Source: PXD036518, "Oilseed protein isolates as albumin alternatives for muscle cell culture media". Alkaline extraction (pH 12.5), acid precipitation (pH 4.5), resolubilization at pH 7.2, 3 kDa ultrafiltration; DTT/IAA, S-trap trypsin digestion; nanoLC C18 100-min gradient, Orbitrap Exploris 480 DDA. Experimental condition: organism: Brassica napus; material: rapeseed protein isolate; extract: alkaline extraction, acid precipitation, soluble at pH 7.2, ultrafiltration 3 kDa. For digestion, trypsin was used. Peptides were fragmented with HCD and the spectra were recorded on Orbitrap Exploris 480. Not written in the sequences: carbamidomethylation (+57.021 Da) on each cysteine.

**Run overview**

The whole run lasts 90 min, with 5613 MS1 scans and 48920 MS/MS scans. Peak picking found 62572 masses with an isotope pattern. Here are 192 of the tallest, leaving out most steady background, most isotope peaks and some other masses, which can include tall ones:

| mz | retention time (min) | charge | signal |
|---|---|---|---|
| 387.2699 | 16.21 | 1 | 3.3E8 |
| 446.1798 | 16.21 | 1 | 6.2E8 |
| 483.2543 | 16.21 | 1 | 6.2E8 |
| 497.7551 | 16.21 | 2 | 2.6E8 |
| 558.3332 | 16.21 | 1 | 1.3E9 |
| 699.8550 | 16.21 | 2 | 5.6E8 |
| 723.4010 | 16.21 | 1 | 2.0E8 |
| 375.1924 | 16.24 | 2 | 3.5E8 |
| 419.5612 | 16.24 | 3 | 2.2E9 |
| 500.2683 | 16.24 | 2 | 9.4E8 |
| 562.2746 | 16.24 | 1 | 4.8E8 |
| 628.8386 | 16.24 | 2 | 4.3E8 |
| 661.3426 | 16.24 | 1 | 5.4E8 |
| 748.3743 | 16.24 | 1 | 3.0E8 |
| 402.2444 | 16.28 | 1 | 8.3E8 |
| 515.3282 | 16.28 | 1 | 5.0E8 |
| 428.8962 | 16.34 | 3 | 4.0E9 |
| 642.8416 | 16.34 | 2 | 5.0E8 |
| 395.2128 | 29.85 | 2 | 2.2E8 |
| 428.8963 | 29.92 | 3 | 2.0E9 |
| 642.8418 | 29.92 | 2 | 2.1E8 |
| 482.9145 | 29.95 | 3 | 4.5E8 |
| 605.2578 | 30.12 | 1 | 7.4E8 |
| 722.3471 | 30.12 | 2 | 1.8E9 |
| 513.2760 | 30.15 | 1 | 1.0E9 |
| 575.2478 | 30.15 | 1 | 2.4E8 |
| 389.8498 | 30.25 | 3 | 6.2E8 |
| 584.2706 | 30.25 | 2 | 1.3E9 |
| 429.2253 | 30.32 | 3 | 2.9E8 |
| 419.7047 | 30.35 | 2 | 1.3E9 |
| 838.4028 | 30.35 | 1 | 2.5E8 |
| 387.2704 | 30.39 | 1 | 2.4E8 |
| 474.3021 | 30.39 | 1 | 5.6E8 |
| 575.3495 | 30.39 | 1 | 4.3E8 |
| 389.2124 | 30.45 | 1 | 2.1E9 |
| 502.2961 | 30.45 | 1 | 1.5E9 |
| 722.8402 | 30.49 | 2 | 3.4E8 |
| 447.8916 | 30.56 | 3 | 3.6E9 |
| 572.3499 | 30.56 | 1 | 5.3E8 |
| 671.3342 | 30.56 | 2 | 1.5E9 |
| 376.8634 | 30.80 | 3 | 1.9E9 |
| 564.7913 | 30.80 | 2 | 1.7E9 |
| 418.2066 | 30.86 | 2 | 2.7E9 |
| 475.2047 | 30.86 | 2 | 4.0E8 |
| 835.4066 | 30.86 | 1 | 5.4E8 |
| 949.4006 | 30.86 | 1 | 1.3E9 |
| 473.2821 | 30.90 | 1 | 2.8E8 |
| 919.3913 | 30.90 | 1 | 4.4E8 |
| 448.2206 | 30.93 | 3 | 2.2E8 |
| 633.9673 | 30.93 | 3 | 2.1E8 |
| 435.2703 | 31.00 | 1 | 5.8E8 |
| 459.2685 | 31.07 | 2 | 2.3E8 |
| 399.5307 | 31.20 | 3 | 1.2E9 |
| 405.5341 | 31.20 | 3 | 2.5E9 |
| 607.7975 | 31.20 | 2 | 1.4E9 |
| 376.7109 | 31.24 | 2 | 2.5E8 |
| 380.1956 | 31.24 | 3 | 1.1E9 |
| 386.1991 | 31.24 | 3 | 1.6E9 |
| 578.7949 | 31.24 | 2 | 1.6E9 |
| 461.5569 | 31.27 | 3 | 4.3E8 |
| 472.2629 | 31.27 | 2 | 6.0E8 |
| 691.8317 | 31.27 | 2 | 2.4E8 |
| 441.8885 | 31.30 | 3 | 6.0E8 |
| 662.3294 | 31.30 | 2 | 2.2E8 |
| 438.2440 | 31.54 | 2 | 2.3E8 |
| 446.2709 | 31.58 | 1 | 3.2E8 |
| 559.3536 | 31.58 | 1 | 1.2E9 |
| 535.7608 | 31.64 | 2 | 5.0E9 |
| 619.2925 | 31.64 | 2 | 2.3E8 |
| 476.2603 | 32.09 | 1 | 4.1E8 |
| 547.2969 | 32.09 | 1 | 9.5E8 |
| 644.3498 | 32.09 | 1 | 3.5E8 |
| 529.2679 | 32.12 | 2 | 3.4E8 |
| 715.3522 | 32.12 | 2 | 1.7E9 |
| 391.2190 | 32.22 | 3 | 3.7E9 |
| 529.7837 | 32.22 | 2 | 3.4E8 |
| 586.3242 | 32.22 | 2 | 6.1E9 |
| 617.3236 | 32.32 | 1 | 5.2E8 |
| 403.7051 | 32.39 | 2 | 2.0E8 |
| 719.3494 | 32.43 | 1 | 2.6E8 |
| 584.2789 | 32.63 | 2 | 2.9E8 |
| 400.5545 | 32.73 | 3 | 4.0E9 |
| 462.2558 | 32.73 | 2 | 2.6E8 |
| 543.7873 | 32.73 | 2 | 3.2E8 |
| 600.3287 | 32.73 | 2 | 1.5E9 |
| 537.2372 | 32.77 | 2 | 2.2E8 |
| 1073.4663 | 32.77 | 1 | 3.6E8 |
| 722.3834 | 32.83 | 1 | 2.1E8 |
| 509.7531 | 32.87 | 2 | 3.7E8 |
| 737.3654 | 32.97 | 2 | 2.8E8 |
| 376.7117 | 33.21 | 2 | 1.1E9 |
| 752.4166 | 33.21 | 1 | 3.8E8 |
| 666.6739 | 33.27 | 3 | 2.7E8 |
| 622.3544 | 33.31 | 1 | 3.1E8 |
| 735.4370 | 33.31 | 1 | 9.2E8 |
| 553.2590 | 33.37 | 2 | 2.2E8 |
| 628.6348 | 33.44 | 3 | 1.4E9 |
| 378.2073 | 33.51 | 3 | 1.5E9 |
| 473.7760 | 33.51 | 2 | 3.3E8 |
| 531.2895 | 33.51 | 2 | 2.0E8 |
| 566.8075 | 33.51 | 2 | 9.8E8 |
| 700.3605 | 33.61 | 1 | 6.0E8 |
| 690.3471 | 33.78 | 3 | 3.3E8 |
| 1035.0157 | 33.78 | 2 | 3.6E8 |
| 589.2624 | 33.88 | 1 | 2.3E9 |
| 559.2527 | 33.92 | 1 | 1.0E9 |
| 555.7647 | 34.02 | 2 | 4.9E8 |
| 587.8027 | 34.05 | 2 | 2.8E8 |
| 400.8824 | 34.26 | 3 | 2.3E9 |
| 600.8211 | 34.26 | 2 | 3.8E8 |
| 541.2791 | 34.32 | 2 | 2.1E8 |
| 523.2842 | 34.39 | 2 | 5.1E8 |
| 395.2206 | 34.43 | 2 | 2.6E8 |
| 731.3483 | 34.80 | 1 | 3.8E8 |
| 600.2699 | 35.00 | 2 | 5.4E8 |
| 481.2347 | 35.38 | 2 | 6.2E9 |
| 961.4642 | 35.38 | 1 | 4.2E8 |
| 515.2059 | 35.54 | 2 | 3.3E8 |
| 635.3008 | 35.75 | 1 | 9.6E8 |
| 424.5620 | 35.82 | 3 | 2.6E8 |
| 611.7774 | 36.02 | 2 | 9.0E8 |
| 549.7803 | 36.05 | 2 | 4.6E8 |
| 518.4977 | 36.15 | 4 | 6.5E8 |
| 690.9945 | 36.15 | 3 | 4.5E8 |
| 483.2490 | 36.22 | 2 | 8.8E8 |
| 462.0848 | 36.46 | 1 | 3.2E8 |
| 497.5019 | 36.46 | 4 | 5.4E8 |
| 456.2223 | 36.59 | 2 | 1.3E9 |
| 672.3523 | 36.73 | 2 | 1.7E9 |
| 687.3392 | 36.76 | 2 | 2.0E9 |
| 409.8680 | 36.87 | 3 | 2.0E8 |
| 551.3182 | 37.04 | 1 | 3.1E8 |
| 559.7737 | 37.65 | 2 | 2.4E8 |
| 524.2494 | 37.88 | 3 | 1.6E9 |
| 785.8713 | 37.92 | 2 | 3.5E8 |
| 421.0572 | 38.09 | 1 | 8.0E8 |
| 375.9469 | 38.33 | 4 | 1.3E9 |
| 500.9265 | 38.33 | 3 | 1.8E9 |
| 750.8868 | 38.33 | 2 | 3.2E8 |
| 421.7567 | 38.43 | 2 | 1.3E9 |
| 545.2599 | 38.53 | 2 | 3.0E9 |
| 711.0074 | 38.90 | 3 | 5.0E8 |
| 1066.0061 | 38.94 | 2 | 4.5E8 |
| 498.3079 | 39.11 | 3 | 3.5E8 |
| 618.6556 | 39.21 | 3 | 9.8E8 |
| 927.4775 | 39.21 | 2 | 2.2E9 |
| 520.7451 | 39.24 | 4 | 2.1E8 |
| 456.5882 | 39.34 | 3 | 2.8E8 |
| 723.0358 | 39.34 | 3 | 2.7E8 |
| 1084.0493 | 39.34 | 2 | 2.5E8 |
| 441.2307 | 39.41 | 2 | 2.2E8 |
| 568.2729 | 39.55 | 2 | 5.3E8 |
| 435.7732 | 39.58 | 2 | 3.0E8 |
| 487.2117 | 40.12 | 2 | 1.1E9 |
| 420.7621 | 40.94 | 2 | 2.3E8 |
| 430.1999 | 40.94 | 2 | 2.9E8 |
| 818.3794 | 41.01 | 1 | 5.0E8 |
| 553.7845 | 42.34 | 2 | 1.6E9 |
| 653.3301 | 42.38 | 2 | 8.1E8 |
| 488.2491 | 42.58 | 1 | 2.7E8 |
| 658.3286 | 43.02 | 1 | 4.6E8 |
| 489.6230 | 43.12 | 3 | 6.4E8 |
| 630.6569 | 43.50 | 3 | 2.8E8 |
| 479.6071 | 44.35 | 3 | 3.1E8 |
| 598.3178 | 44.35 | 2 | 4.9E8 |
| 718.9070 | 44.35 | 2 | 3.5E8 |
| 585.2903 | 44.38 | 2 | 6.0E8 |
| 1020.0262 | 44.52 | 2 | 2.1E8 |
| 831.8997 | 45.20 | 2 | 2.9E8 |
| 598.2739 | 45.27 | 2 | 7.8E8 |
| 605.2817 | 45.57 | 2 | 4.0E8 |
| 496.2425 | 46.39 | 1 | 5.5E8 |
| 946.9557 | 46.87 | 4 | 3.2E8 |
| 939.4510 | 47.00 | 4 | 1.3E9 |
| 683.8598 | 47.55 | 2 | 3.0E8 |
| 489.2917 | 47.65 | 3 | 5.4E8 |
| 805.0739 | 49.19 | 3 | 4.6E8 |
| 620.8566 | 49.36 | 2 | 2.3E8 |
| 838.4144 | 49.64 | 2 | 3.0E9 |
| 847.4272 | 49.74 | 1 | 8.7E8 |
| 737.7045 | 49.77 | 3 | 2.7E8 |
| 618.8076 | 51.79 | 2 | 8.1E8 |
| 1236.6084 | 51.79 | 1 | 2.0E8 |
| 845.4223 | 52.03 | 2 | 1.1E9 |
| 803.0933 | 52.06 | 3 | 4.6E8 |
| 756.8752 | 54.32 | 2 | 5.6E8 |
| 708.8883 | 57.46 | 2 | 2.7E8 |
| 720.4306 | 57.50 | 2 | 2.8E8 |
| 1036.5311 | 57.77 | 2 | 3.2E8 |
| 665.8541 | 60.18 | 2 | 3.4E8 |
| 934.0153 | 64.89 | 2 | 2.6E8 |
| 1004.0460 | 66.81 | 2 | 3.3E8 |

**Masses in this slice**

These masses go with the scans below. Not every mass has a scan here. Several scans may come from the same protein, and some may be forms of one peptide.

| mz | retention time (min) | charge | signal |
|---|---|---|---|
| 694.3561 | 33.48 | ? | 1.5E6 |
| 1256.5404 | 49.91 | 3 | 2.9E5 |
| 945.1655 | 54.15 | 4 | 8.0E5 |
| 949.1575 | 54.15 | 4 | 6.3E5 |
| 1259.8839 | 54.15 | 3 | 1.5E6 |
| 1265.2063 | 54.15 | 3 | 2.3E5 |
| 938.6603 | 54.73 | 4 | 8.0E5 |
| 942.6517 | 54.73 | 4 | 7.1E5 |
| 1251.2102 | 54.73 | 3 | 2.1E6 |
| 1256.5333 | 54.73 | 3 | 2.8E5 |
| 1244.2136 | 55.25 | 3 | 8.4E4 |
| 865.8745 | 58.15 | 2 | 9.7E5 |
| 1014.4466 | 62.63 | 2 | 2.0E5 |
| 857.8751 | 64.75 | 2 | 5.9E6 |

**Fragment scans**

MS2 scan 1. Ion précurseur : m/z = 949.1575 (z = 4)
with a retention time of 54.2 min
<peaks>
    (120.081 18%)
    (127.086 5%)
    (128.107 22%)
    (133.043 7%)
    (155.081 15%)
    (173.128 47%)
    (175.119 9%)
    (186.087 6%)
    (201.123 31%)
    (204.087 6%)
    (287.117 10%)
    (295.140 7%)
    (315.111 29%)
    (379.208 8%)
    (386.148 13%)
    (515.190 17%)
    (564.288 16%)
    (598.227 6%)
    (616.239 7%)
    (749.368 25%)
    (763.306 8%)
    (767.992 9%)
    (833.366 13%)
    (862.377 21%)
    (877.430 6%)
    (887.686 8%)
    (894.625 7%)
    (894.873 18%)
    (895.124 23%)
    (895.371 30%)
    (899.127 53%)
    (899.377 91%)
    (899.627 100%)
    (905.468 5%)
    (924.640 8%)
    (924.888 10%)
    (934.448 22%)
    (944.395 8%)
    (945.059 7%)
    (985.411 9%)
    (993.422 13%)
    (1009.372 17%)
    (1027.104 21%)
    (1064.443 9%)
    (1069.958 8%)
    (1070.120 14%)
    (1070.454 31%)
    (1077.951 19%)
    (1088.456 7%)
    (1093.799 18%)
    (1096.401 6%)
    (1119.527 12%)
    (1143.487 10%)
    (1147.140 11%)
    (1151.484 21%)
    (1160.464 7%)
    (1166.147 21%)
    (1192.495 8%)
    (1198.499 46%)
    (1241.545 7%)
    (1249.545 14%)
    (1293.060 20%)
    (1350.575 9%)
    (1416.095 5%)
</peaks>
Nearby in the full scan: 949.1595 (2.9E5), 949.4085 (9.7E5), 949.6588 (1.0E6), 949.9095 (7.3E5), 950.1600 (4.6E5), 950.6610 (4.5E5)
Annotation: y34 4+ M+2 = 899.627; y34 4+ M+1 = 899.377; y34 4+ = 899.127; a2 = 173.128; b2 = 201.123; int PGC = 315.111; y7 = 749.368; y9 = 934.448; y22 2+ = 1151.484; y25 2+ = 1293.060; y21 2+ = 1077.951; imm. F = 120.081; int PGCAE = 515.190; y5 = 564.288; y24 2+ = 1249.545; int PGCA = 386.148; y11 = 1119.527; y19 2+ = 985.411; y1 = 175.119; y26 2+ = 1350.575; y3 = 379.208; y23-NH3 2+ = 1192.495; imm. C(cam) = 133.043; int PGCAET = 616.239; y8 = 877.430; y27 2+ = 1416.095
Best match: VTPGCAETFMDSPVFGQGQGQEQGQGQGQGQGQGFR + a potassium ion in place of a proton (+37.956 Da) (site open), probability 40%
Source protein: a variant or close relative of Cruciferin CRU4 (CRU4, P33522), if the peptide is right

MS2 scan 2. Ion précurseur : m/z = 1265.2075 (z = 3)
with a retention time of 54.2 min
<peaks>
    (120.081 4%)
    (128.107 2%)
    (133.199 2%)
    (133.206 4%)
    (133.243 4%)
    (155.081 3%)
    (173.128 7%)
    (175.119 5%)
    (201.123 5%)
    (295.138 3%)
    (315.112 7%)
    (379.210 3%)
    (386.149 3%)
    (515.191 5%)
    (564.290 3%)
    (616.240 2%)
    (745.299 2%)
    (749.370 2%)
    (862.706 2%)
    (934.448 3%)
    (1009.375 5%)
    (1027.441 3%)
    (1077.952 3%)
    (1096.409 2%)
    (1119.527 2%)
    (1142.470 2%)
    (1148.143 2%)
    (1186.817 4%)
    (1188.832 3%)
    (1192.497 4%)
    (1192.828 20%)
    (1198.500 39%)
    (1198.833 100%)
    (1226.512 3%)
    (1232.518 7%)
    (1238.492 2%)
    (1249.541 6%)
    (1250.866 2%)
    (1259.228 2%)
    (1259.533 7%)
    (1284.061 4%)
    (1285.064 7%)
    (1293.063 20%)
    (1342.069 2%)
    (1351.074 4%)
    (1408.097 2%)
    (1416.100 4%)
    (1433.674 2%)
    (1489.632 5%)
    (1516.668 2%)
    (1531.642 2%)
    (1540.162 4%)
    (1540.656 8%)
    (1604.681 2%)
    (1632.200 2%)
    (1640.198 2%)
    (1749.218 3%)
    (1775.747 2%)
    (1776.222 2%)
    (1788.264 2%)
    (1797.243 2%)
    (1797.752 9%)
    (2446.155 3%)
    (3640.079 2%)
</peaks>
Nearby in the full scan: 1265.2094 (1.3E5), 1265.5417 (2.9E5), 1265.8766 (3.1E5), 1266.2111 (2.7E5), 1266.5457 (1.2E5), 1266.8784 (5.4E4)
Annotation: y34 3+ M+1 = 1198.833; y34 3+ = 1198.500; y25 2+ = 1293.063; y29 2+ M+1 = 1540.656; parent-NH3 3+ = 1259.533; a2 = 173.128; int PGC = 315.112; y24 2+ = 1249.541; y1 = 175.119; int PGCAE = 515.191; b2 = 201.123; y28 2+ = 1489.632; imm. F = 120.081; y27 2+ = 1416.100; y23-NH3 2+ = 1192.497; y25-H2O 2+ = 1284.061; y29 2+ = 1540.162; y21 2+ = 1077.952; y5 = 564.290; y3 = 379.210; int PGCA = 386.149; y9 = 934.448; int PGCAET = 616.240; y30 2+ = 1604.681; y11 = 1119.527; y22-H2O 2+ = 1142.470; y34-H2O 2+ = 1788.264; y7 = 749.370; y26-NH3 2+ = 1342.069; y34 2+ = 1797.243; y29-NH3 2+ = 1531.642; y31 2+ = 1640.198
Best match: VTPGCAETFMDSPVFGQGQGQEQGQGQGQGQGQGFR with a potassium ion in place of a proton (+37.956 Da); the site is not settled, probability 40%
Source protein: a variant or close relative of Cruciferin CRU4 (CRU4, P33522), if the peptide is right

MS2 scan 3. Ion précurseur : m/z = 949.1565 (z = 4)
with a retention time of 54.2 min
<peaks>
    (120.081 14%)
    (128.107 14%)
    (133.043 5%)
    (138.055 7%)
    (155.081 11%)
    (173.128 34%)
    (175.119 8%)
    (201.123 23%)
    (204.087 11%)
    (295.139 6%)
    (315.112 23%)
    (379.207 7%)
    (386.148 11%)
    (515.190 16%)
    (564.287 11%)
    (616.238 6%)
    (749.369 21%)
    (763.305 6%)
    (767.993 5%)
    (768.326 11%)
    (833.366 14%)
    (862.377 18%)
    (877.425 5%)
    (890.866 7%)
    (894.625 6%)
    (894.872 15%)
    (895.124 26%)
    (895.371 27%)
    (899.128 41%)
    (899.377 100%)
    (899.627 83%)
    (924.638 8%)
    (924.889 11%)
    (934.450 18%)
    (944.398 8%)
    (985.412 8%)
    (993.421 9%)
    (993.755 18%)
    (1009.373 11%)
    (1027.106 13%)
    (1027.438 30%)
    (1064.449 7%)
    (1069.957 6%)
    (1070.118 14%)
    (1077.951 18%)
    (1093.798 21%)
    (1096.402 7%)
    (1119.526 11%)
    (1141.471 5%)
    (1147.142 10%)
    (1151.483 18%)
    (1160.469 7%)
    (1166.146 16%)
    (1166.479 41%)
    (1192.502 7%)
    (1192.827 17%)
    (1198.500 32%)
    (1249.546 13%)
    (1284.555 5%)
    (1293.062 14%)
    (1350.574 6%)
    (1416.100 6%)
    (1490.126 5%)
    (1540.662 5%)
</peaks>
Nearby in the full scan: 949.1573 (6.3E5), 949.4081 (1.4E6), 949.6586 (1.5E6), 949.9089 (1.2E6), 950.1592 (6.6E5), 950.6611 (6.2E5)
Annotation: y34 4+ M+1 = 899.377; y34 4+ M+2 = 899.627; y34 4+ = 899.128; a2 = 173.128; int PGC = 315.112; b2 = 201.123; y7 = 749.369; y22 2+ = 1151.483; y9 = 934.450; y21 2+ = 1077.951; int PGCAE = 515.190; y25 2+ = 1293.062; imm. F = 120.081; y24 2+ = 1249.546; y5 = 564.287; y11 = 1119.526; int PGCA = 386.148; y19 2+ = 985.412; y1 = 175.119; y23-NH3 2+ = 1192.502; y3 = 379.207; int PGCAET = 616.238; y27 2+ = 1416.100; y26 2+ = 1350.574; y25-NH3 2+ = 1284.555; y8 = 877.425; imm. C(cam) = 133.043
Best match: VTPGCAETFMDSPVFGQGQGQEQGQGQGQGQGQGFR with a calcium ion in place of two protons (+37.947 Da) (unlocalised), probability 40%
Source protein: a variant or close relative of Cruciferin CRU4 (CRU4, P33522), if the peptide is right

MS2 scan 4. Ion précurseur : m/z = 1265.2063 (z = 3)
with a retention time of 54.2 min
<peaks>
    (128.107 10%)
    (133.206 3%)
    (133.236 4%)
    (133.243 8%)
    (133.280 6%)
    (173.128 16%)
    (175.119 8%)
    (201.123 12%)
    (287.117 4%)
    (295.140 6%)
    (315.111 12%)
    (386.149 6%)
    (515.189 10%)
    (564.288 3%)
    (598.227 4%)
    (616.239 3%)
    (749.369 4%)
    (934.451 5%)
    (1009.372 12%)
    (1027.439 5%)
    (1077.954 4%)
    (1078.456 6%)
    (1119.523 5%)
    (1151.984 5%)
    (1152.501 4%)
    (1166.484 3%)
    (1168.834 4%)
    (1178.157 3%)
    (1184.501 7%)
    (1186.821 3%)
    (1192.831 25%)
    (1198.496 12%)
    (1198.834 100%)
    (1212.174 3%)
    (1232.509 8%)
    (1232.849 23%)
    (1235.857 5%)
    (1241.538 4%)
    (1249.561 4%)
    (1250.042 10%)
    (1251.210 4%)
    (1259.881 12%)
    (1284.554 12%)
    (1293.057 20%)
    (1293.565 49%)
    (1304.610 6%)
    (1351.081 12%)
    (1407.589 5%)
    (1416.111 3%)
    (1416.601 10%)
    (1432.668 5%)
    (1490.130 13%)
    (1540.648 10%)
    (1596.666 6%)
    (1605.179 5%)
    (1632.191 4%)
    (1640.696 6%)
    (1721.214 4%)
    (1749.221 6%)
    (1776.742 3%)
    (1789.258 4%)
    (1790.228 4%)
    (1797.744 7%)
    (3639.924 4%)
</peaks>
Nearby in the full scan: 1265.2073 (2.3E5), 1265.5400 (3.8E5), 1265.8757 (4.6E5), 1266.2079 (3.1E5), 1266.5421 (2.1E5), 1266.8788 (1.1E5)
Annotation: y25 2+ M+1 = 1293.565; y25 2+ = 1293.057; a2 = 173.128; b2 = 201.123; y34 3+ = 1198.496; y25-NH3 2+ = 1284.554; y1 = 175.119; y21 2+ M+1 = 1078.456; y13 = 1304.610; y11 = 1119.523; y14 = 1432.668; y9 = 934.451; y27-NH3 2+ = 1407.589; y7 = 749.369; y21 2+ = 1077.954; y5 = 564.288
Best match: VTPGCAETFMDSPVFGQGQGQEQGQGQGQGQGQGFR with a calcium ion in place of two protons (+37.947 Da) (unlocalised), probability 40%
Source protein: a variant or close relative of Cruciferin CRU4 (CRU4, P33522), if the peptide is right

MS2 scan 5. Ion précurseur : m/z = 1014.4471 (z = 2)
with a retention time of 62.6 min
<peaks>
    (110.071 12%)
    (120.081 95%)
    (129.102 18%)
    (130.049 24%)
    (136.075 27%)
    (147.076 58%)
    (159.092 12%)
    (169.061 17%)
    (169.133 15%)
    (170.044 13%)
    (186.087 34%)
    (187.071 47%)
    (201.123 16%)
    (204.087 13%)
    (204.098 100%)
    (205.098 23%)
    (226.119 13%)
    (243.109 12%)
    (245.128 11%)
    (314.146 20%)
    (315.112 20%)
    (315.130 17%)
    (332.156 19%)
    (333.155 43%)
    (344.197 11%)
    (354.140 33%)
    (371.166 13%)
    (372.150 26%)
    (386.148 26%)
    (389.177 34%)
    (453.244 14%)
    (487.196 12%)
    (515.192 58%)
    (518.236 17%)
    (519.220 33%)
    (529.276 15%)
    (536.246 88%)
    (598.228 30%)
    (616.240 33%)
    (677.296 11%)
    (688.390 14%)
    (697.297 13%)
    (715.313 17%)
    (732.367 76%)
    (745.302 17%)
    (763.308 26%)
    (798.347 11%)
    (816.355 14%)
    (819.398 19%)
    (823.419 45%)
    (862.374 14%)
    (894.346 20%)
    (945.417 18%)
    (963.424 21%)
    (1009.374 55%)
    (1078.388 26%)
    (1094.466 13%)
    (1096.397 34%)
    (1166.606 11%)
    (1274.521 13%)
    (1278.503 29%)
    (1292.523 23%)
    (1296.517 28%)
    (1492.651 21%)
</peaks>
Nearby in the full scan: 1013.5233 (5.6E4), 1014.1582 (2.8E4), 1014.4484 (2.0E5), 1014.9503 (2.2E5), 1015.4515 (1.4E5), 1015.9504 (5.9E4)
Annotation: y2 = 204.098; imm. F = 120.081; y5 = 536.246; y7 = 732.367; y1 = 147.076; int PGCAE = 515.192; y2-NH3 = 187.071; int FGQ = 333.155; y4 = 389.177; y2-H2O = 186.087; int PGCAET = 616.240; y5-NH3 = 519.220; b12-H2O = 1278.503; b12 = 1296.517; y4-NH3 = 372.150; int PGCA = 386.148; y1-NH3 = 130.049; int FG = 205.098; b14 = 1492.651; b9 = 963.424; y3-H2O = 314.146; int PGC = 315.112; y8 = 819.398; y3 = 332.156; b9-H2O = 945.417; b7 = 715.313; y3-NH3 = 315.130; b2 = 201.123; int PVFGQ = 529.276; b8 = 816.355; b10 = 1094.466; y4-H2O = 371.166; b7-H2O = 697.297; int GQG = 243.109; int PVF = 344.197; b8-H2O = 798.347
Best match: VTPGCAETFMDSPVFGQGQ, probability 99%
Source protein: a variant or close relative of Cruciferin CRU4 (CRU4, P33522)

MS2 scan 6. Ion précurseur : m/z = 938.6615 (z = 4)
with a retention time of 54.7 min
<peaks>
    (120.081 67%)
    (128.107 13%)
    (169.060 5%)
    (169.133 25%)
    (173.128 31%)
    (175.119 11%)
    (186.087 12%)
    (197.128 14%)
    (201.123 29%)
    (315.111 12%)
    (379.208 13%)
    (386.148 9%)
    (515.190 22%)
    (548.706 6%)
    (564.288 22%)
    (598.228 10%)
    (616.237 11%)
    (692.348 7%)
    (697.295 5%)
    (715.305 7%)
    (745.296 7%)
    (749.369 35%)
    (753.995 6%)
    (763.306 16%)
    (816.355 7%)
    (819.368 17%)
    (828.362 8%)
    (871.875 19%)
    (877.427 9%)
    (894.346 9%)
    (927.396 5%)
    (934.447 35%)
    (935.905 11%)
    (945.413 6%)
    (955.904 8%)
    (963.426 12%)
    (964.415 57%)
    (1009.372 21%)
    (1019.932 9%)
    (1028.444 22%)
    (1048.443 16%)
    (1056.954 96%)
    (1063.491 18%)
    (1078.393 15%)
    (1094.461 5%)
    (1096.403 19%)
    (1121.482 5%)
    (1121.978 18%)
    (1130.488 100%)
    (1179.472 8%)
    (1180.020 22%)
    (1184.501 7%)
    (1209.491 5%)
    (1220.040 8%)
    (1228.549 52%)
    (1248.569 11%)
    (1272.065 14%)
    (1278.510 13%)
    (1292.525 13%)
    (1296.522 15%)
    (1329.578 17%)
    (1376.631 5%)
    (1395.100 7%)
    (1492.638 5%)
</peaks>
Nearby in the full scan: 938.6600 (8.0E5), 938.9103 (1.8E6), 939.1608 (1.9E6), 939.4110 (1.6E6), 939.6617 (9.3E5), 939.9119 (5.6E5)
Compared with scan 5, this peptide measures about 1723.74 Da heavier. Recurring here: scan 5's b2, b7, b8, b9, b10, b12 and b14.
Annotation: y21 2+ = 1130.488; y20 2+ = 1056.954; imm. F = 120.081; y18 2+ = 964.415; y23 2+ = 1228.549; y9 = 934.447; y7 = 749.369; a2 = 173.128; b2 = 201.123; int PV-CO = 169.133; y5 = 564.288; int PGCAE = 515.190; y19 2+ = 1028.444; y22 2+ = 1180.020; y16 2+ = 871.875; y21-NH3 2+ = 1121.978; y10 = 1063.491; y25 2+ = 1329.578; y20-NH3 2+ = 1048.443; b12 = 1296.522; int PV = 197.128; y24 2+ = 1272.065; y3 = 379.208; b12-H2O = 1278.510; b9 = 963.426; int PGC = 315.111; int GQ = 186.087; y1 = 175.119; y17 2+ = 935.905; int PGCAET = 616.237; y12 = 1248.569; y8 = 877.427; y19-NH3 2+ = 1019.932; int PGCA = 386.148; y18-NH3 2+ = 955.904; y23-NH3 2+ = 1220.040; y15 2+ = 828.362; b8 = 816.355; y26 2+ = 1395.100; b7 = 715.305; y6 = 692.348; b9-H2O = 945.413; b14 = 1492.638; y21-H2O 2+ = 1121.482; b11 = 1209.491; b7-H2O = 697.295; y13 = 1376.631; b10 = 1094.461; y17-NH3 2+ = 927.396
Best match: VTPGCAETFMDSPVFGQGQSQEQGQEGQGQGQGFR with a sodium ion in place of a proton (+21.982 Da) (unlocalised), probability 90%
Source protein: a variant or close relative of Cruciferin CRU4 (CRU4, P33522)

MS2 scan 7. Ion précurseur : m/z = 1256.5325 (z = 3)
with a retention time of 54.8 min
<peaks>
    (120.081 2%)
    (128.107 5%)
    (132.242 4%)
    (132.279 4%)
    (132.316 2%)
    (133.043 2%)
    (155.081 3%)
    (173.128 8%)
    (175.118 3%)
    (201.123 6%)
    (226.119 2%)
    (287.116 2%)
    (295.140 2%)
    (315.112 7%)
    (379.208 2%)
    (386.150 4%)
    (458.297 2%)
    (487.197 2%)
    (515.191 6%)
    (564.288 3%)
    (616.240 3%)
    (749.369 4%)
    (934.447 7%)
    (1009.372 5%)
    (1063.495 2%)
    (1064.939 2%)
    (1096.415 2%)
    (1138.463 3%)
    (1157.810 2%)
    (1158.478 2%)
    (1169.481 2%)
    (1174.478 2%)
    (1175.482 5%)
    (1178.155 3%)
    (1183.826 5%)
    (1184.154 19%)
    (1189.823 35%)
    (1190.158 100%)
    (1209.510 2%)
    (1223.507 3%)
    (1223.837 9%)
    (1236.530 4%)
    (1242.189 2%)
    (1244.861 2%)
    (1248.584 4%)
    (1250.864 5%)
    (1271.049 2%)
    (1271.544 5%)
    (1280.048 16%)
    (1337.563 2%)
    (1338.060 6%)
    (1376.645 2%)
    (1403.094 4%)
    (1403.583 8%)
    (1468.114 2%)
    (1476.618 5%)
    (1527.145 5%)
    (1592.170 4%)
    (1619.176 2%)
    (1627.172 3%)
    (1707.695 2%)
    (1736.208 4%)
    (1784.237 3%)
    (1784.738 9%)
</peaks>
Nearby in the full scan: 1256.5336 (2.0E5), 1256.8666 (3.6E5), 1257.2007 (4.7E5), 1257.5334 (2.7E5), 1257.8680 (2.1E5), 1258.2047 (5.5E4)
Relative to scan 6, this peptide measures about 15.96 Da heavier. The peaks in common include scan 6's y1, y3, y5, y7, y9, y10, y12 and y13. Moved by the same mass, divided by the ion's charge: scan 6's y20 2+ to 1064.939, y21 2+ to 1138.463, y23 2+ to 1236.530, y24 2+ to 1280.048, y25 2+ to 1337.563.
Annotation: y33 3+ M+1 = 1190.158; y33 3+ = 1189.823; y24 2+ = 1280.048; y34 3+ M+1 = 1223.837; y33 2+ M+1 = 1784.738; a2 = 173.128; int PGC = 315.112; y9 = 934.447; int PGCAE = 515.191; y25 2+ M+1 = 1338.060; b2 = 201.123; y24-NH3 2+ = 1271.544; parent-NH3 3+ = 1250.864; y28 2+ = 1527.145; y27 2+ = 1476.618; y26 2+ = 1403.094; int PGCA = 386.150; y23 2+ = 1236.530; y12 = 1248.584; y7 = 749.369; y21 2+ = 1138.463; y30 2+ = 1627.172; int PGCAET = 616.240; y1 = 175.118; y33 2+ = 1784.237; y34 3+ = 1223.507; y5 = 564.288; y3 = 379.208; y24-H2O 2+ = 1271.049; y27-NH3 2+ = 1468.114; y10 = 1063.495; y25 2+ = 1337.563; y20 2+ = 1064.939; imm. C(cam) = 133.043; y13 = 1376.645; imm. F = 120.081
Best match: VTPGCAETFMDSPVFGQGQSQEQGQEGQGQGQGFR, carrying a potassium ion in place of a proton (+37.956 Da) at an undetermined site, probability 90%
Source protein: a variant or close relative of Cruciferin CRU4 (CRU4, P33522)

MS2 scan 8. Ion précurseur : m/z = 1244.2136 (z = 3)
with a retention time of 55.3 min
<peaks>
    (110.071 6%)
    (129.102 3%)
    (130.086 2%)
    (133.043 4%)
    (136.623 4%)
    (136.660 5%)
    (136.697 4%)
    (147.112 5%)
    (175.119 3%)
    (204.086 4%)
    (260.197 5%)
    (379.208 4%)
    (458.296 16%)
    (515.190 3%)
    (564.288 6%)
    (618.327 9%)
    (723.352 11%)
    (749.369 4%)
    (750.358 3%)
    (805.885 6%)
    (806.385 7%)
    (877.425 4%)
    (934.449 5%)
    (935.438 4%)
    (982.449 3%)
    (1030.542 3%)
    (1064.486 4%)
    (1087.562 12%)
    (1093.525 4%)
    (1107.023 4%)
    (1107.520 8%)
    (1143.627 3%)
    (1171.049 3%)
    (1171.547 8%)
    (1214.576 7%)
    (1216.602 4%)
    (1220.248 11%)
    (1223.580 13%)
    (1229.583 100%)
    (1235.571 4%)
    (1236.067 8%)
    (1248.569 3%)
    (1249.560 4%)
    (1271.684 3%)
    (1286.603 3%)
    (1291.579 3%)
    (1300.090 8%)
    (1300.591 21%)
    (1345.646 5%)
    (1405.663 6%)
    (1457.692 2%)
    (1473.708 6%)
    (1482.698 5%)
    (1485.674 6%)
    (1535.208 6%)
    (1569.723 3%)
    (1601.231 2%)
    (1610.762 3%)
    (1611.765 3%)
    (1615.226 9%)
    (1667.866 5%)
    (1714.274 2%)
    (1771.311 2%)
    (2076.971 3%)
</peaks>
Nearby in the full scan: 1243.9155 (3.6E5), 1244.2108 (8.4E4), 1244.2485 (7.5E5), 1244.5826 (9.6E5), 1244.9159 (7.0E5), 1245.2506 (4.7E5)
Annotation: y5 = 564.288; y9 = 934.449; imm. C(cam) = 133.043; y3 = 379.208; y7 = 749.369; y8 = 877.425; y12 = 1248.569; y1 = 175.119
Best match: VTPGCAETFMDSPVFGQGQSQEQGQEGQGQGQGFR isolated at M+1, probability 50%
Source protein: a variant or close relative of Cruciferin CRU4 (CRU4, P33522), if the peptide is right

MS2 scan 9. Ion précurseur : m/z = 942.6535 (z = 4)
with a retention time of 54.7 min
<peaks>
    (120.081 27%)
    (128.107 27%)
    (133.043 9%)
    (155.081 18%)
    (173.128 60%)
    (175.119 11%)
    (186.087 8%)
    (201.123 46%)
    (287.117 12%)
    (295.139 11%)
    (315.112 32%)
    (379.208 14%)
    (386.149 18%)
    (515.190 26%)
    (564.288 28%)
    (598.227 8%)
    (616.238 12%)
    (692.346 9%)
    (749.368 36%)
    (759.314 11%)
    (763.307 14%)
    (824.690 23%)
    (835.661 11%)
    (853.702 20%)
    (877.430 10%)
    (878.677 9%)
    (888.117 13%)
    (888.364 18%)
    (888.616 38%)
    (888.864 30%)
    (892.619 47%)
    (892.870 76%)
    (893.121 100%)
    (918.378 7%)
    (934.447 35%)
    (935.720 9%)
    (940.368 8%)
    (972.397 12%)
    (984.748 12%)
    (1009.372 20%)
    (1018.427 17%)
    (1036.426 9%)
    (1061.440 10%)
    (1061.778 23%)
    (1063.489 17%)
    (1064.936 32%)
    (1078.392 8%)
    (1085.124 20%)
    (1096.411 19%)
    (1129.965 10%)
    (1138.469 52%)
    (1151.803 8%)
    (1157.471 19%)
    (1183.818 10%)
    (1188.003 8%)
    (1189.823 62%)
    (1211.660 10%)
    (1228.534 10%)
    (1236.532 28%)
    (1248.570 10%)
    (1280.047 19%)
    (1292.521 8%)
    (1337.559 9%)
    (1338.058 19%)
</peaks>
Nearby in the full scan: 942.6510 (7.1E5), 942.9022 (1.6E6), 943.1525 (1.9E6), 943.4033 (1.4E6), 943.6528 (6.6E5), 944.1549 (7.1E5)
The same neutral mass as scan 7, in a different charge state and at about the same time. Shared peaks include that scan's y9, y10, y12, y20 2+, y21 2+, y23 2+, y24 2+ and y25 2+.
Annotation: y33 4+ M+2 = 893.121; y33 4+ M+1 = 892.870; a2 = 173.128; y21 2+ = 1138.469; y33 4+ = 892.619; b2 = 201.123; y7 = 749.368; y9 = 934.447; int PGC = 315.112; y20 2+ = 1064.936; y5 = 564.288; y23 2+ = 1236.532; imm. F = 120.081; int PGCAE = 515.190; y24 2+ = 1280.047; y25 2+ M+1 = 1338.058; int PGCA = 386.149; y10 = 1063.489; y14-H2O 2+ = 763.307; y3 = 379.208; y18 2+ = 972.397; int PGCAET = 616.238; y1 = 175.119; y8 = 877.430; y21-NH3 2+ = 1129.965; y12 = 1248.570; imm. C(cam) = 133.043; y19 2+ = 1036.426; y25 2+ = 1337.559; y6 = 692.346; y22 2+ = 1188.003
Best match: VTPGCAETFMDSPVFGQGQSQEQGQEGQGQGQGFR + a potassium ion in place of a proton (+37.956 Da) (site open), probability 90%
Source protein: a variant or close relative of Cruciferin CRU4 (CRU4, P33522)

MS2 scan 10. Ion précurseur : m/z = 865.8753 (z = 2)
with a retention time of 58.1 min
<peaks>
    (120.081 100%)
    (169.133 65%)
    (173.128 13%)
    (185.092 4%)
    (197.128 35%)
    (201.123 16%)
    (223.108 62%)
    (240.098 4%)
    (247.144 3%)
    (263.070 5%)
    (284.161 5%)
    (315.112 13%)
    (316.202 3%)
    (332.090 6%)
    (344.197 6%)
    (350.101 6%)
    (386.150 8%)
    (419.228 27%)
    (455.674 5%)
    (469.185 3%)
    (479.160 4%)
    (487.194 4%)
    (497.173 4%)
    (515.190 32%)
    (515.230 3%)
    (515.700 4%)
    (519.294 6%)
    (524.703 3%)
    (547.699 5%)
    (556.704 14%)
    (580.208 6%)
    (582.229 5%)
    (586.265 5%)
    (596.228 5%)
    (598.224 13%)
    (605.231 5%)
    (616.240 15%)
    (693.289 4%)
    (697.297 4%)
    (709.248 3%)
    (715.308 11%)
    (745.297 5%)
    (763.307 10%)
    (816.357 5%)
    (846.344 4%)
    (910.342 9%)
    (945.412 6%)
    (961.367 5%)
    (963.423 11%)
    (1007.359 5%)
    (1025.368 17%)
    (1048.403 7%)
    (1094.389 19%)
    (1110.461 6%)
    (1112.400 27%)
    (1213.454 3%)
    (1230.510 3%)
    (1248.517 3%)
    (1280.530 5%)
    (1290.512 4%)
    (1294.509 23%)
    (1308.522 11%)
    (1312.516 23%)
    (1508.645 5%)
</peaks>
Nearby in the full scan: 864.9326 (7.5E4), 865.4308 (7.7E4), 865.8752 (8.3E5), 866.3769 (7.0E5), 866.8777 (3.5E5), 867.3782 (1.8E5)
Compared with scan 5, this peptide measures about 297.14 Da lighter. The peaks in common include scan 5's b2, b7, b8 and b9.
Annotation: imm. F = 120.081; int PV-CO = 169.133; y2 = 223.108; int PV = 197.128; int PGCAE = 515.190; y4 = 419.228; b12-H2O = 1294.509; b12 = 1312.516; b2 = 201.123; int PGCAET = 616.240; a2 = 173.128; int PGC = 315.112; b9 = 963.423; b7 = 715.308; int PGCA = 386.150; int M[Oxidation]DS-H2O = 332.090; int PVF = 344.197; int M[Oxidation]DS = 350.101; b10 = 1110.461; b9-H2O = 945.412; int SPV = 284.161; b6 = 586.265; b14 = 1508.645; b8 = 816.357; int M[Oxidation]D = 263.070; int SP = 185.092; int FM[Oxidation]DS = 497.173; b7-H2O = 697.297; b5 = 515.230; b12-CH4SO = 1248.517; int VF = 247.144
Best match: VTPGCAETFM[Oxidation]DSPVFG, probability 99%
Source protein: a variant or close relative of Cruciferin CRU4 (CRU4, P33522)

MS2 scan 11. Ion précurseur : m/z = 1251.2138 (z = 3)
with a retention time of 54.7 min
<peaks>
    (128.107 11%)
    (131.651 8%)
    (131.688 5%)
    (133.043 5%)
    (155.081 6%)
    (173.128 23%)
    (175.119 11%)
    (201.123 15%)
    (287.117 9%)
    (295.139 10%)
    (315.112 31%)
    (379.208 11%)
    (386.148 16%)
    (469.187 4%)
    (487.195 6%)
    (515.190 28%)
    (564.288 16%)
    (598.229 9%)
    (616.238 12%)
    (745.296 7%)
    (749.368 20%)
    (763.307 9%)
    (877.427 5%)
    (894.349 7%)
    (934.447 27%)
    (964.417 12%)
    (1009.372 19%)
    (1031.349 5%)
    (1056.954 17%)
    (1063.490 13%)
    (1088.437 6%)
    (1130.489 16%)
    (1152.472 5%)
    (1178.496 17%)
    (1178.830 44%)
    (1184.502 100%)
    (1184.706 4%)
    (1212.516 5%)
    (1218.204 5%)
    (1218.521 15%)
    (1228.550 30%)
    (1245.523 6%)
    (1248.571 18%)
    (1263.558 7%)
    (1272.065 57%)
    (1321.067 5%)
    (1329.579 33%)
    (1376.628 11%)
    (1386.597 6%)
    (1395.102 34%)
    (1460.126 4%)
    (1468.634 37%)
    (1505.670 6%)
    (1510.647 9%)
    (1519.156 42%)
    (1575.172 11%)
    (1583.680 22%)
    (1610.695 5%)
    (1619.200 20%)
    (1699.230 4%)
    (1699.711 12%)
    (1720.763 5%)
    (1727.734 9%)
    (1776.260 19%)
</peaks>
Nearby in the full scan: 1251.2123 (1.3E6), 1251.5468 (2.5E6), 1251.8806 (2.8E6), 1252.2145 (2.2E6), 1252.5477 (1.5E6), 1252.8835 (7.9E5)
Annotation: no ion series assigned
Best match: no confident match

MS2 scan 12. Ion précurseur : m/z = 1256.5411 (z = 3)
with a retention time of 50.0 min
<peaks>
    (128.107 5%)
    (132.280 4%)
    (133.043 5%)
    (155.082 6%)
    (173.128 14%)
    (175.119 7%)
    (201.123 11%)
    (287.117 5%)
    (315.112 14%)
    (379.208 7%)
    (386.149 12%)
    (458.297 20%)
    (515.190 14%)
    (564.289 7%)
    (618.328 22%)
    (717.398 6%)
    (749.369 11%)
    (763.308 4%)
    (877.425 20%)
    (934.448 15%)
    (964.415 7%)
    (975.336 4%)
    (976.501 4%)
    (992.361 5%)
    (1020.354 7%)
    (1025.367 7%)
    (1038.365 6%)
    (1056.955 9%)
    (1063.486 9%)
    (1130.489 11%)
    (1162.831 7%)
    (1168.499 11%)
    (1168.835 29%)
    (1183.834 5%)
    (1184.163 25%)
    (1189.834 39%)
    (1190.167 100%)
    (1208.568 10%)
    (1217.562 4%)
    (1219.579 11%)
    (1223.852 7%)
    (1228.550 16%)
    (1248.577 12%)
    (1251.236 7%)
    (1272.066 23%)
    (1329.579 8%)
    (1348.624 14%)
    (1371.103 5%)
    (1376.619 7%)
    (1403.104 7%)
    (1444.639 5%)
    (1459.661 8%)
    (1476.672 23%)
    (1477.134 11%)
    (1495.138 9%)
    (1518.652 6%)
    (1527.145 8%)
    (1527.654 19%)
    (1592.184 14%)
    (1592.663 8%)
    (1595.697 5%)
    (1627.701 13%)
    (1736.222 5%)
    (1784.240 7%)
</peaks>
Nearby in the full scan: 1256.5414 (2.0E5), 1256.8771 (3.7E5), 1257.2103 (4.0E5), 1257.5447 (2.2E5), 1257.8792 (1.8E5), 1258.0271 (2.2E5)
Compared with scan 6, this peptide measures about 15.98 Da heavier. The peaks in common include scan 6's y12, y13, y18 2+, y20 2+, y21 2+, y23 2+, y24 2+ and y25 2+. Moved by the same mass, divided by the ion's charge: that scan's y26 2+ to 1403.104.
Annotation: y33 3+ M+1 = 1190.167; y33 3+ = 1189.834; y24 2+ = 1272.066; y8 = 877.425; y14 = 1527.654; y23 2+ = 1228.550; y9 = 934.448; int PGCAE = 515.190; int PGC = 315.112; a2 = 173.128; int PGCA = 386.149; y12 = 1248.577; y21 2+ = 1130.489; b2 = 201.123; y7 = 749.369; y20 2+ = 1056.955; y10 = 1063.486; y25 2+ = 1329.579; y28 2+ = 1527.145; y1 = 175.119; y26 2+ = 1403.104; y5 = 564.289; y18 2+ = 964.415; y13 = 1376.619; y33 2+ = 1784.240; y3 = 379.208; y28-NH3 2+ = 1518.652; imm. C(cam) = 133.043; y26-CH4SO 2+ = 1371.103; b14-CH4SO = 1444.639
Best match: VTPGCAETFM[Oxidation]DSPVFGQGQSQEQGQEGQGQGQGFR with a sodium ion in place of a proton (+21.982 Da) (unlocalised), probability 70%; alternatively VTP[Oxidation]GCAETFMDSPVFGQGQSQEQGQEGQGQGQGFR, carrying a sodium ion in place of a proton (+21.982 Da) at an undetermined site, probability 20%
Source protein: a variant or close relative of Cruciferin CRU4 (CRU4, P33522)

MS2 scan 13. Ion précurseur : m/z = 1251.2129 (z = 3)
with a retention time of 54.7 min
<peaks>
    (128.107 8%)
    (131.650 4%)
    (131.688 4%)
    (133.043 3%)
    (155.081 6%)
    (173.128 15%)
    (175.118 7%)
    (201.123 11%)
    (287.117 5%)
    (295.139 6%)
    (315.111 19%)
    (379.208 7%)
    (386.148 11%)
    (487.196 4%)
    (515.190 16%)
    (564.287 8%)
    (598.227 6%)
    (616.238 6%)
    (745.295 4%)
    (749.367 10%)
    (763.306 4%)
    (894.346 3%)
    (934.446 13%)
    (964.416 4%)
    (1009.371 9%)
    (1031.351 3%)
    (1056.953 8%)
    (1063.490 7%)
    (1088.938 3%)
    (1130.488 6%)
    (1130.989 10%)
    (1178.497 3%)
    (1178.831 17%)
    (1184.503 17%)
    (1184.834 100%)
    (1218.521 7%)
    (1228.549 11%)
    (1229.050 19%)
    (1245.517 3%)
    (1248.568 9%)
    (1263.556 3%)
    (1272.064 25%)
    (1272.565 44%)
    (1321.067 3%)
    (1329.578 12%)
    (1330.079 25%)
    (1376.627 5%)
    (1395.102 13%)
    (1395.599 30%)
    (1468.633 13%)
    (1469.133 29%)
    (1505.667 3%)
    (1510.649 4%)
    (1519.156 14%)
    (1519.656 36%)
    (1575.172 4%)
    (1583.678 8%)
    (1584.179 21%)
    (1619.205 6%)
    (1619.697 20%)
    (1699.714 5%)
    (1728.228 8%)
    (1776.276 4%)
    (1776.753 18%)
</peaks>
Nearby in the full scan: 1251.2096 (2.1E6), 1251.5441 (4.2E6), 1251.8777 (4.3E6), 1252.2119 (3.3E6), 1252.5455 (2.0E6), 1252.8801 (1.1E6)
The same neutral mass as scan 6, at another charge and at about the same time. Recurring here: that scan's y13, y18 2+, y20 2+, y21 2+, y23 2+, y24 2+, y25 2+ and y26 2+.
Annotation: y24 2+ M+1 = 1272.565; y28 2+ M+1 = 1519.656; y26 2+ M+1 = 1395.599; y27 2+ M+1 = 1469.133; y24 2+ = 1272.064; y25 2+ M+1 = 1330.079; y29 2+ M+1 = 1584.179; y30 2+ M+1 = 1619.697; y23 2+ M+1 = 1229.050; int PGC = 315.111; y33 3+ = 1184.503; int PGCAE = 515.190; a2 = 173.128; y28 2+ = 1519.156; y9 = 934.446; y26 2+ = 1395.102; y27 2+ = 1468.633; y25 2+ = 1329.578; y23 2+ = 1228.549; int PGCA = 386.148; b2 = 201.123; y7 = 749.367; y21 2+ M+1 = 1130.989; y12 = 1248.568; y5 = 564.287; y20 2+ = 1056.953; y29 2+ = 1583.678; y10 = 1063.490; y3 = 379.208; y1 = 175.118; int PGCAET = 616.238; y21 2+ = 1130.488; y30 2+ = 1619.205; y13 = 1376.627; y18 2+ = 964.416; y29-NH3 2+ = 1575.172; imm. C(cam) = 133.043; y24-NH3 2+ = 1263.556; y25-NH3 2+ = 1321.067
Best match: VTPGCAETFMDSPVFGQGQSQEQGQEGQGQGQGFR plus a sodium ion in place of a proton (+21.982 Da), site not determined, probability 90%
Source protein: a variant or close relative of Cruciferin CRU4 (CRU4, P33522)

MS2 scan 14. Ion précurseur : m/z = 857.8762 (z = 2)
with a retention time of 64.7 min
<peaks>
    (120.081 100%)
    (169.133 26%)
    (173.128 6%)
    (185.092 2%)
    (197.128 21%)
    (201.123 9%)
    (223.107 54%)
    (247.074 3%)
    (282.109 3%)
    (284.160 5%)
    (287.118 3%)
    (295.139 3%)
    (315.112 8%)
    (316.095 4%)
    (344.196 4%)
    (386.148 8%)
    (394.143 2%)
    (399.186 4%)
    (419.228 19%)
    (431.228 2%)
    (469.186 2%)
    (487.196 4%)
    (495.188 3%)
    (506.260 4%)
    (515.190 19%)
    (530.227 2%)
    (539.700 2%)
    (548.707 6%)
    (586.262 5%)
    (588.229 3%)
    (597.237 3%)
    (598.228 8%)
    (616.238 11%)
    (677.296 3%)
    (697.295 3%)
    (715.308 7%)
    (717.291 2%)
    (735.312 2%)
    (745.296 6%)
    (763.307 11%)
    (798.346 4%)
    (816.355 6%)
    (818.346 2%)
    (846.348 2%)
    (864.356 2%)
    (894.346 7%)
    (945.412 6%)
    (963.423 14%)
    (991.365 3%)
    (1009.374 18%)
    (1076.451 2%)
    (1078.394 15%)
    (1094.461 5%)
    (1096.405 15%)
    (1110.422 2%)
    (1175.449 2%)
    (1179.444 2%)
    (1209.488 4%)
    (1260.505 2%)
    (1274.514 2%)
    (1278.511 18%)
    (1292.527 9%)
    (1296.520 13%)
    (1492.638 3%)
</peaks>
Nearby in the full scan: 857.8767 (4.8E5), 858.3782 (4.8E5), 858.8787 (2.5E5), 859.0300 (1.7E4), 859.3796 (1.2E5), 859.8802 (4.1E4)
Against scan 10, the neutral mass is about 16.00 Da lighter. Shared peaks include that scan's b2, b6, b7, b8, b9, y2 and y4. Moved by the same mass: scan 10's b10 to 1094.461, b12 to 1296.520, b14 to 1492.638.
Annotation: imm. F = 120.081; y2 = 223.107; int PV-CO = 169.133; int PV = 197.128; int PGCAE = 515.190; y4 = 419.228; b12-H2O = 1278.511; b9 = 963.423; b12 = 1296.520; int PGCAET = 616.238; b2 = 201.123; int PGCA = 386.148; int PGC = 315.112; b7 = 715.308; b9-H2O = 945.412; b8 = 816.355; a2 = 173.128; int SPV = 284.160; b6 = 586.262; b10 = 1094.461; int PVF = 344.196; b8-H2O = 798.346; b11 = 1209.488; int DSPV = 399.186; y5 = 506.260; b7-H2O = 697.295; int TFMD = 495.188; b14 = 1492.638; int MD = 247.074; int SPVF = 431.228; int SP = 185.092; int FMD = 394.143; b10-H2O = 1076.451
Best match: VTPGCAETFMDSPVFG, probability 99%
Source protein: a variant or close relative of Cruciferin CRU4 (CRU4, P33522)

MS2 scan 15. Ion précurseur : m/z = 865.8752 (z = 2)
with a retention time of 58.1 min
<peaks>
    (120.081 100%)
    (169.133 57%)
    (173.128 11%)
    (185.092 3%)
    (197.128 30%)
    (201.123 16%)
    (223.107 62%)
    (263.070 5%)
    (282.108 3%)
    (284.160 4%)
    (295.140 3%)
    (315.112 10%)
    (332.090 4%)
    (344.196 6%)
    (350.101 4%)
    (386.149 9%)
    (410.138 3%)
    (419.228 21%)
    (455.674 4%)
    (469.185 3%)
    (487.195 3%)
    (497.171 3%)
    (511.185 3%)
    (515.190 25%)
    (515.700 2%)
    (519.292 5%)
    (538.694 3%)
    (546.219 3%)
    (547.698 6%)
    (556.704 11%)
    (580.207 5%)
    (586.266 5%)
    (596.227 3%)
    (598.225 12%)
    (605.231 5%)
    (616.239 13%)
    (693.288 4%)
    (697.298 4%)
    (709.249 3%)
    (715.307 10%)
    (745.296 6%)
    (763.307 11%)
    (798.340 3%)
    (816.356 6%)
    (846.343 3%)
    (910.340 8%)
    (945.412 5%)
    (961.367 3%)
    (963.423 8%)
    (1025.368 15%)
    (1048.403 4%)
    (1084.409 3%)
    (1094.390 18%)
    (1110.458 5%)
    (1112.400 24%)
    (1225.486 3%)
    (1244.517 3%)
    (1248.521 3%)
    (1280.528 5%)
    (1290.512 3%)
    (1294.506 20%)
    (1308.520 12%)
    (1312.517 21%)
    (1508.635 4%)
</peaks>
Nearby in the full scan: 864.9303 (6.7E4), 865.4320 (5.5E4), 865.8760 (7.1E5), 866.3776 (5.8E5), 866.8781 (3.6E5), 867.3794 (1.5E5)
Same precursor as scan 10 and at about the same time. The peaks in common include scan 10's b7, b8, b9, b10, b12, b14, y2 and y4.
Annotation: imm. F = 120.081; y2 = 223.107; int PV-CO = 169.133; int PV = 197.128; int PGCAE = 515.190; y4 = 419.228; b12 = 1312.517; b12-H2O = 1294.506; b2 = 201.123; int PGCAET = 616.239; a2 = 173.128; int PGC = 315.112; b7 = 715.307; int PGCA = 386.149; b9 = 963.423; int PVF = 344.196; b8 = 816.356; int M[Oxidation]D = 263.070; b9-H2O = 945.412; b6 = 586.266; b10 = 1110.458; int M[Oxidation]DS = 350.101; b14 = 1508.635; int SPV = 284.160; int M[Oxidation]DS-H2O = 332.090; b7-H2O = 697.298; int FM[Oxidation]DS = 497.171; b8-H2O = 798.340; b11 = 1225.486; int TFM[Oxidation]D = 511.185; b12-CH4SO = 1248.521; int SP = 185.092; int FM[Oxidation]D = 410.138
Best match: VTPGCAETFM[Oxidation]DSPVFG, probability 99%
Source protein: a variant or close relative of Cruciferin CRU4 (CRU4, P33522)

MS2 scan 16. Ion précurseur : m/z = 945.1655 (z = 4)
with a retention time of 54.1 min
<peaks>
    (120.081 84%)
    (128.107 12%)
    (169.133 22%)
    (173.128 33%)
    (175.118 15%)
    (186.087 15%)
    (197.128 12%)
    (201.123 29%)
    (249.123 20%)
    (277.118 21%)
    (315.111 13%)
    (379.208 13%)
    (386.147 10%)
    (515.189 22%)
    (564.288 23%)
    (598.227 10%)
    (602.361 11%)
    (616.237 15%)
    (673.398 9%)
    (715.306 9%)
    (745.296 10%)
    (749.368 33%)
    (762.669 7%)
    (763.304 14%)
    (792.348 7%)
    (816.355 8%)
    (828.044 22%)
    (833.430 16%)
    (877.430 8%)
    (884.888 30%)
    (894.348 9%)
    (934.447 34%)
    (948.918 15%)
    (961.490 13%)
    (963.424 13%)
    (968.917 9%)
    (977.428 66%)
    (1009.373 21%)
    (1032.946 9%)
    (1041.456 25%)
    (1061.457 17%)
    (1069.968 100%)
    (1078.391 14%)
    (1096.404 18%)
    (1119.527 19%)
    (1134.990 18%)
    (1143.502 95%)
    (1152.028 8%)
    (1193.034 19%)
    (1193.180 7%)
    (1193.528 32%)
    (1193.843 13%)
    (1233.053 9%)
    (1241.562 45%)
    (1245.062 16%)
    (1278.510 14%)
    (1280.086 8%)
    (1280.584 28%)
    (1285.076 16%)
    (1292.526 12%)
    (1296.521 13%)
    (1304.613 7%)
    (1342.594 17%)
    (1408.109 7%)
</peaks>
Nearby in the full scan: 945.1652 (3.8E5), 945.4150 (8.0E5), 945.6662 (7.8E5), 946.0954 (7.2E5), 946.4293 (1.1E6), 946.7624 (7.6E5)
Against scan 5, the neutral mass is about 1749.75 Da heavier. Recurring here: scan 5's b2, b7, b8, b9 and b12.
Annotation: y21 2+ = 1069.968; y22 2+ = 1143.502; imm. F = 120.081; y19 2+ = 977.428; y24 2+ = 1241.562; y9 = 934.447; y7 = 749.368; a2 = 173.128; y23 2+ M+1 = 1193.528; y17 2+ = 884.888; b2 = 201.123; y20 2+ = 1041.456; y5 = 564.288; int PGCAE = 515.189; int PV-CO = 169.133; int TF = 249.123; y23 2+ = 1193.034; y11 = 1119.527; y22-NH3 2+ = 1134.990; y26 2+ = 1342.594; y21-NH3 2+ = 1061.457; y25 2+ = 1285.076; int PGCAET = 616.237; int GQ = 186.087; y18 2+ = 948.918; y1 = 175.118; b12-H2O = 1278.510; b12 = 1296.521; y3 = 379.208; b9 = 963.424; int PGC = 315.111; int PV = 197.128; int PGCA = 386.147; y20-NH3 2+ = 1032.946; y24-NH3 2+ = 1233.053; y19-NH3 2+ = 968.917; b7 = 715.306; b8 = 816.355; y8 = 877.430; y15 2+ = 792.348; y13 = 1304.613; y27 2+ = 1408.109
Best match: VTPGCAETFMDSPVFGQGQGQEQGQGQGQGQGQGFR with a sodium ion in place of a proton (+21.982 Da); the site is not settled, probability 90%
Source protein: a variant or close relative of Cruciferin CRU4 (CRU4, P33522)

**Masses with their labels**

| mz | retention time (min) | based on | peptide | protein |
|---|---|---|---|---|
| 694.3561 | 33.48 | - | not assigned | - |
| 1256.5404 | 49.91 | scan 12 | VTPGCAETFM[Oxidation]DSPVFGQGQSQEQGQEGQGQGQGFR with a sodium ion in place of a proton (+21.982 Da); the site is not settled (site uncertain) | a variant or close relative of CRU4 |
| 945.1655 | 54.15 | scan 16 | VTPGCAETFMDSPVFGQGQGQEQGQGQGQGQGQGFR plus a sodium ion in place of a proton (+21.982 Da), site not determined | a variant or close relative of CRU4 |
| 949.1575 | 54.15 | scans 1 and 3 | VTPGCAETFMDSPVFGQGQGQEQGQGQGQGQGQGFR with a potassium ion in place of a proton (+37.956 Da) (unlocalised) (only a guess) | a variant or close relative of CRU4, if the peptide is right |
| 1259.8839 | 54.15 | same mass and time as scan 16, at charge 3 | VTPGCAETFMDSPVFGQGQGQEQGQGQGQGQGQGFR with a sodium ion in place of a proton (+21.982 Da); the site is not settled | a variant or close relative of CRU4 |
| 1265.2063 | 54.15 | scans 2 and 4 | VTPGCAETFMDSPVFGQGQGQEQGQGQGQGQGQGFR and a potassium ion in place of a proton (+37.956 Da), position not fixed by the fragments (only a guess) | a variant or close relative of CRU4, if the peptide is right |
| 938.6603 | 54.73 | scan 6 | VTPGCAETFMDSPVFGQGQSQEQGQEGQGQGQGFR with a sodium ion in place of a proton (+21.982 Da) (unlocalised) | a variant or close relative of CRU4 |
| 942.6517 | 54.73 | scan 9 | VTPGCAETFMDSPVFGQGQSQEQGQEGQGQGQGFR + a potassium ion in place of a proton (+37.956 Da) (site open) | a variant or close relative of CRU4 |
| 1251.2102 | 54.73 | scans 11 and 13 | VTPGCAETFMDSPVFGQGQSQEQGQEGQGQGQGFR, carrying a sodium ion in place of a proton (+21.982 Da) at an undetermined site | a variant or close relative of CRU4 |
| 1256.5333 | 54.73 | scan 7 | VTPGCAETFMDSPVFGQGQSQEQGQEGQGQGQGFR with a potassium ion in place of a proton (+37.956 Da); the site is not settled | a variant or close relative of CRU4 |
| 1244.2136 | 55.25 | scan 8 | VTPGCAETFMDSPVFGQGQSQEQGQEGQGQGQGFR isolated at M+1 (uncertain) | a variant or close relative of CRU4, if the peptide is right |
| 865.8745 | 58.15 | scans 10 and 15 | VTPGCAETFM[Oxidation]DSPVFG | a variant or close relative of CRU4 |
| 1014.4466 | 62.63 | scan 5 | VTPGCAETFMDSPVFGQGQ | a variant or close relative of CRU4 |
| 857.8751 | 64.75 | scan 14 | VTPGCAETFMDSPVFG | a variant or close relative of CRU4 |

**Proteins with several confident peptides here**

- Scans 5, 6, 7, 9, 10, 12, 13, 14, 15 and 16: 4 peptides of Cruciferin CRU4 (CRU4, P33522) or of its close relatives. Scans 1, 2, 3, 4 and 8 may belong here too.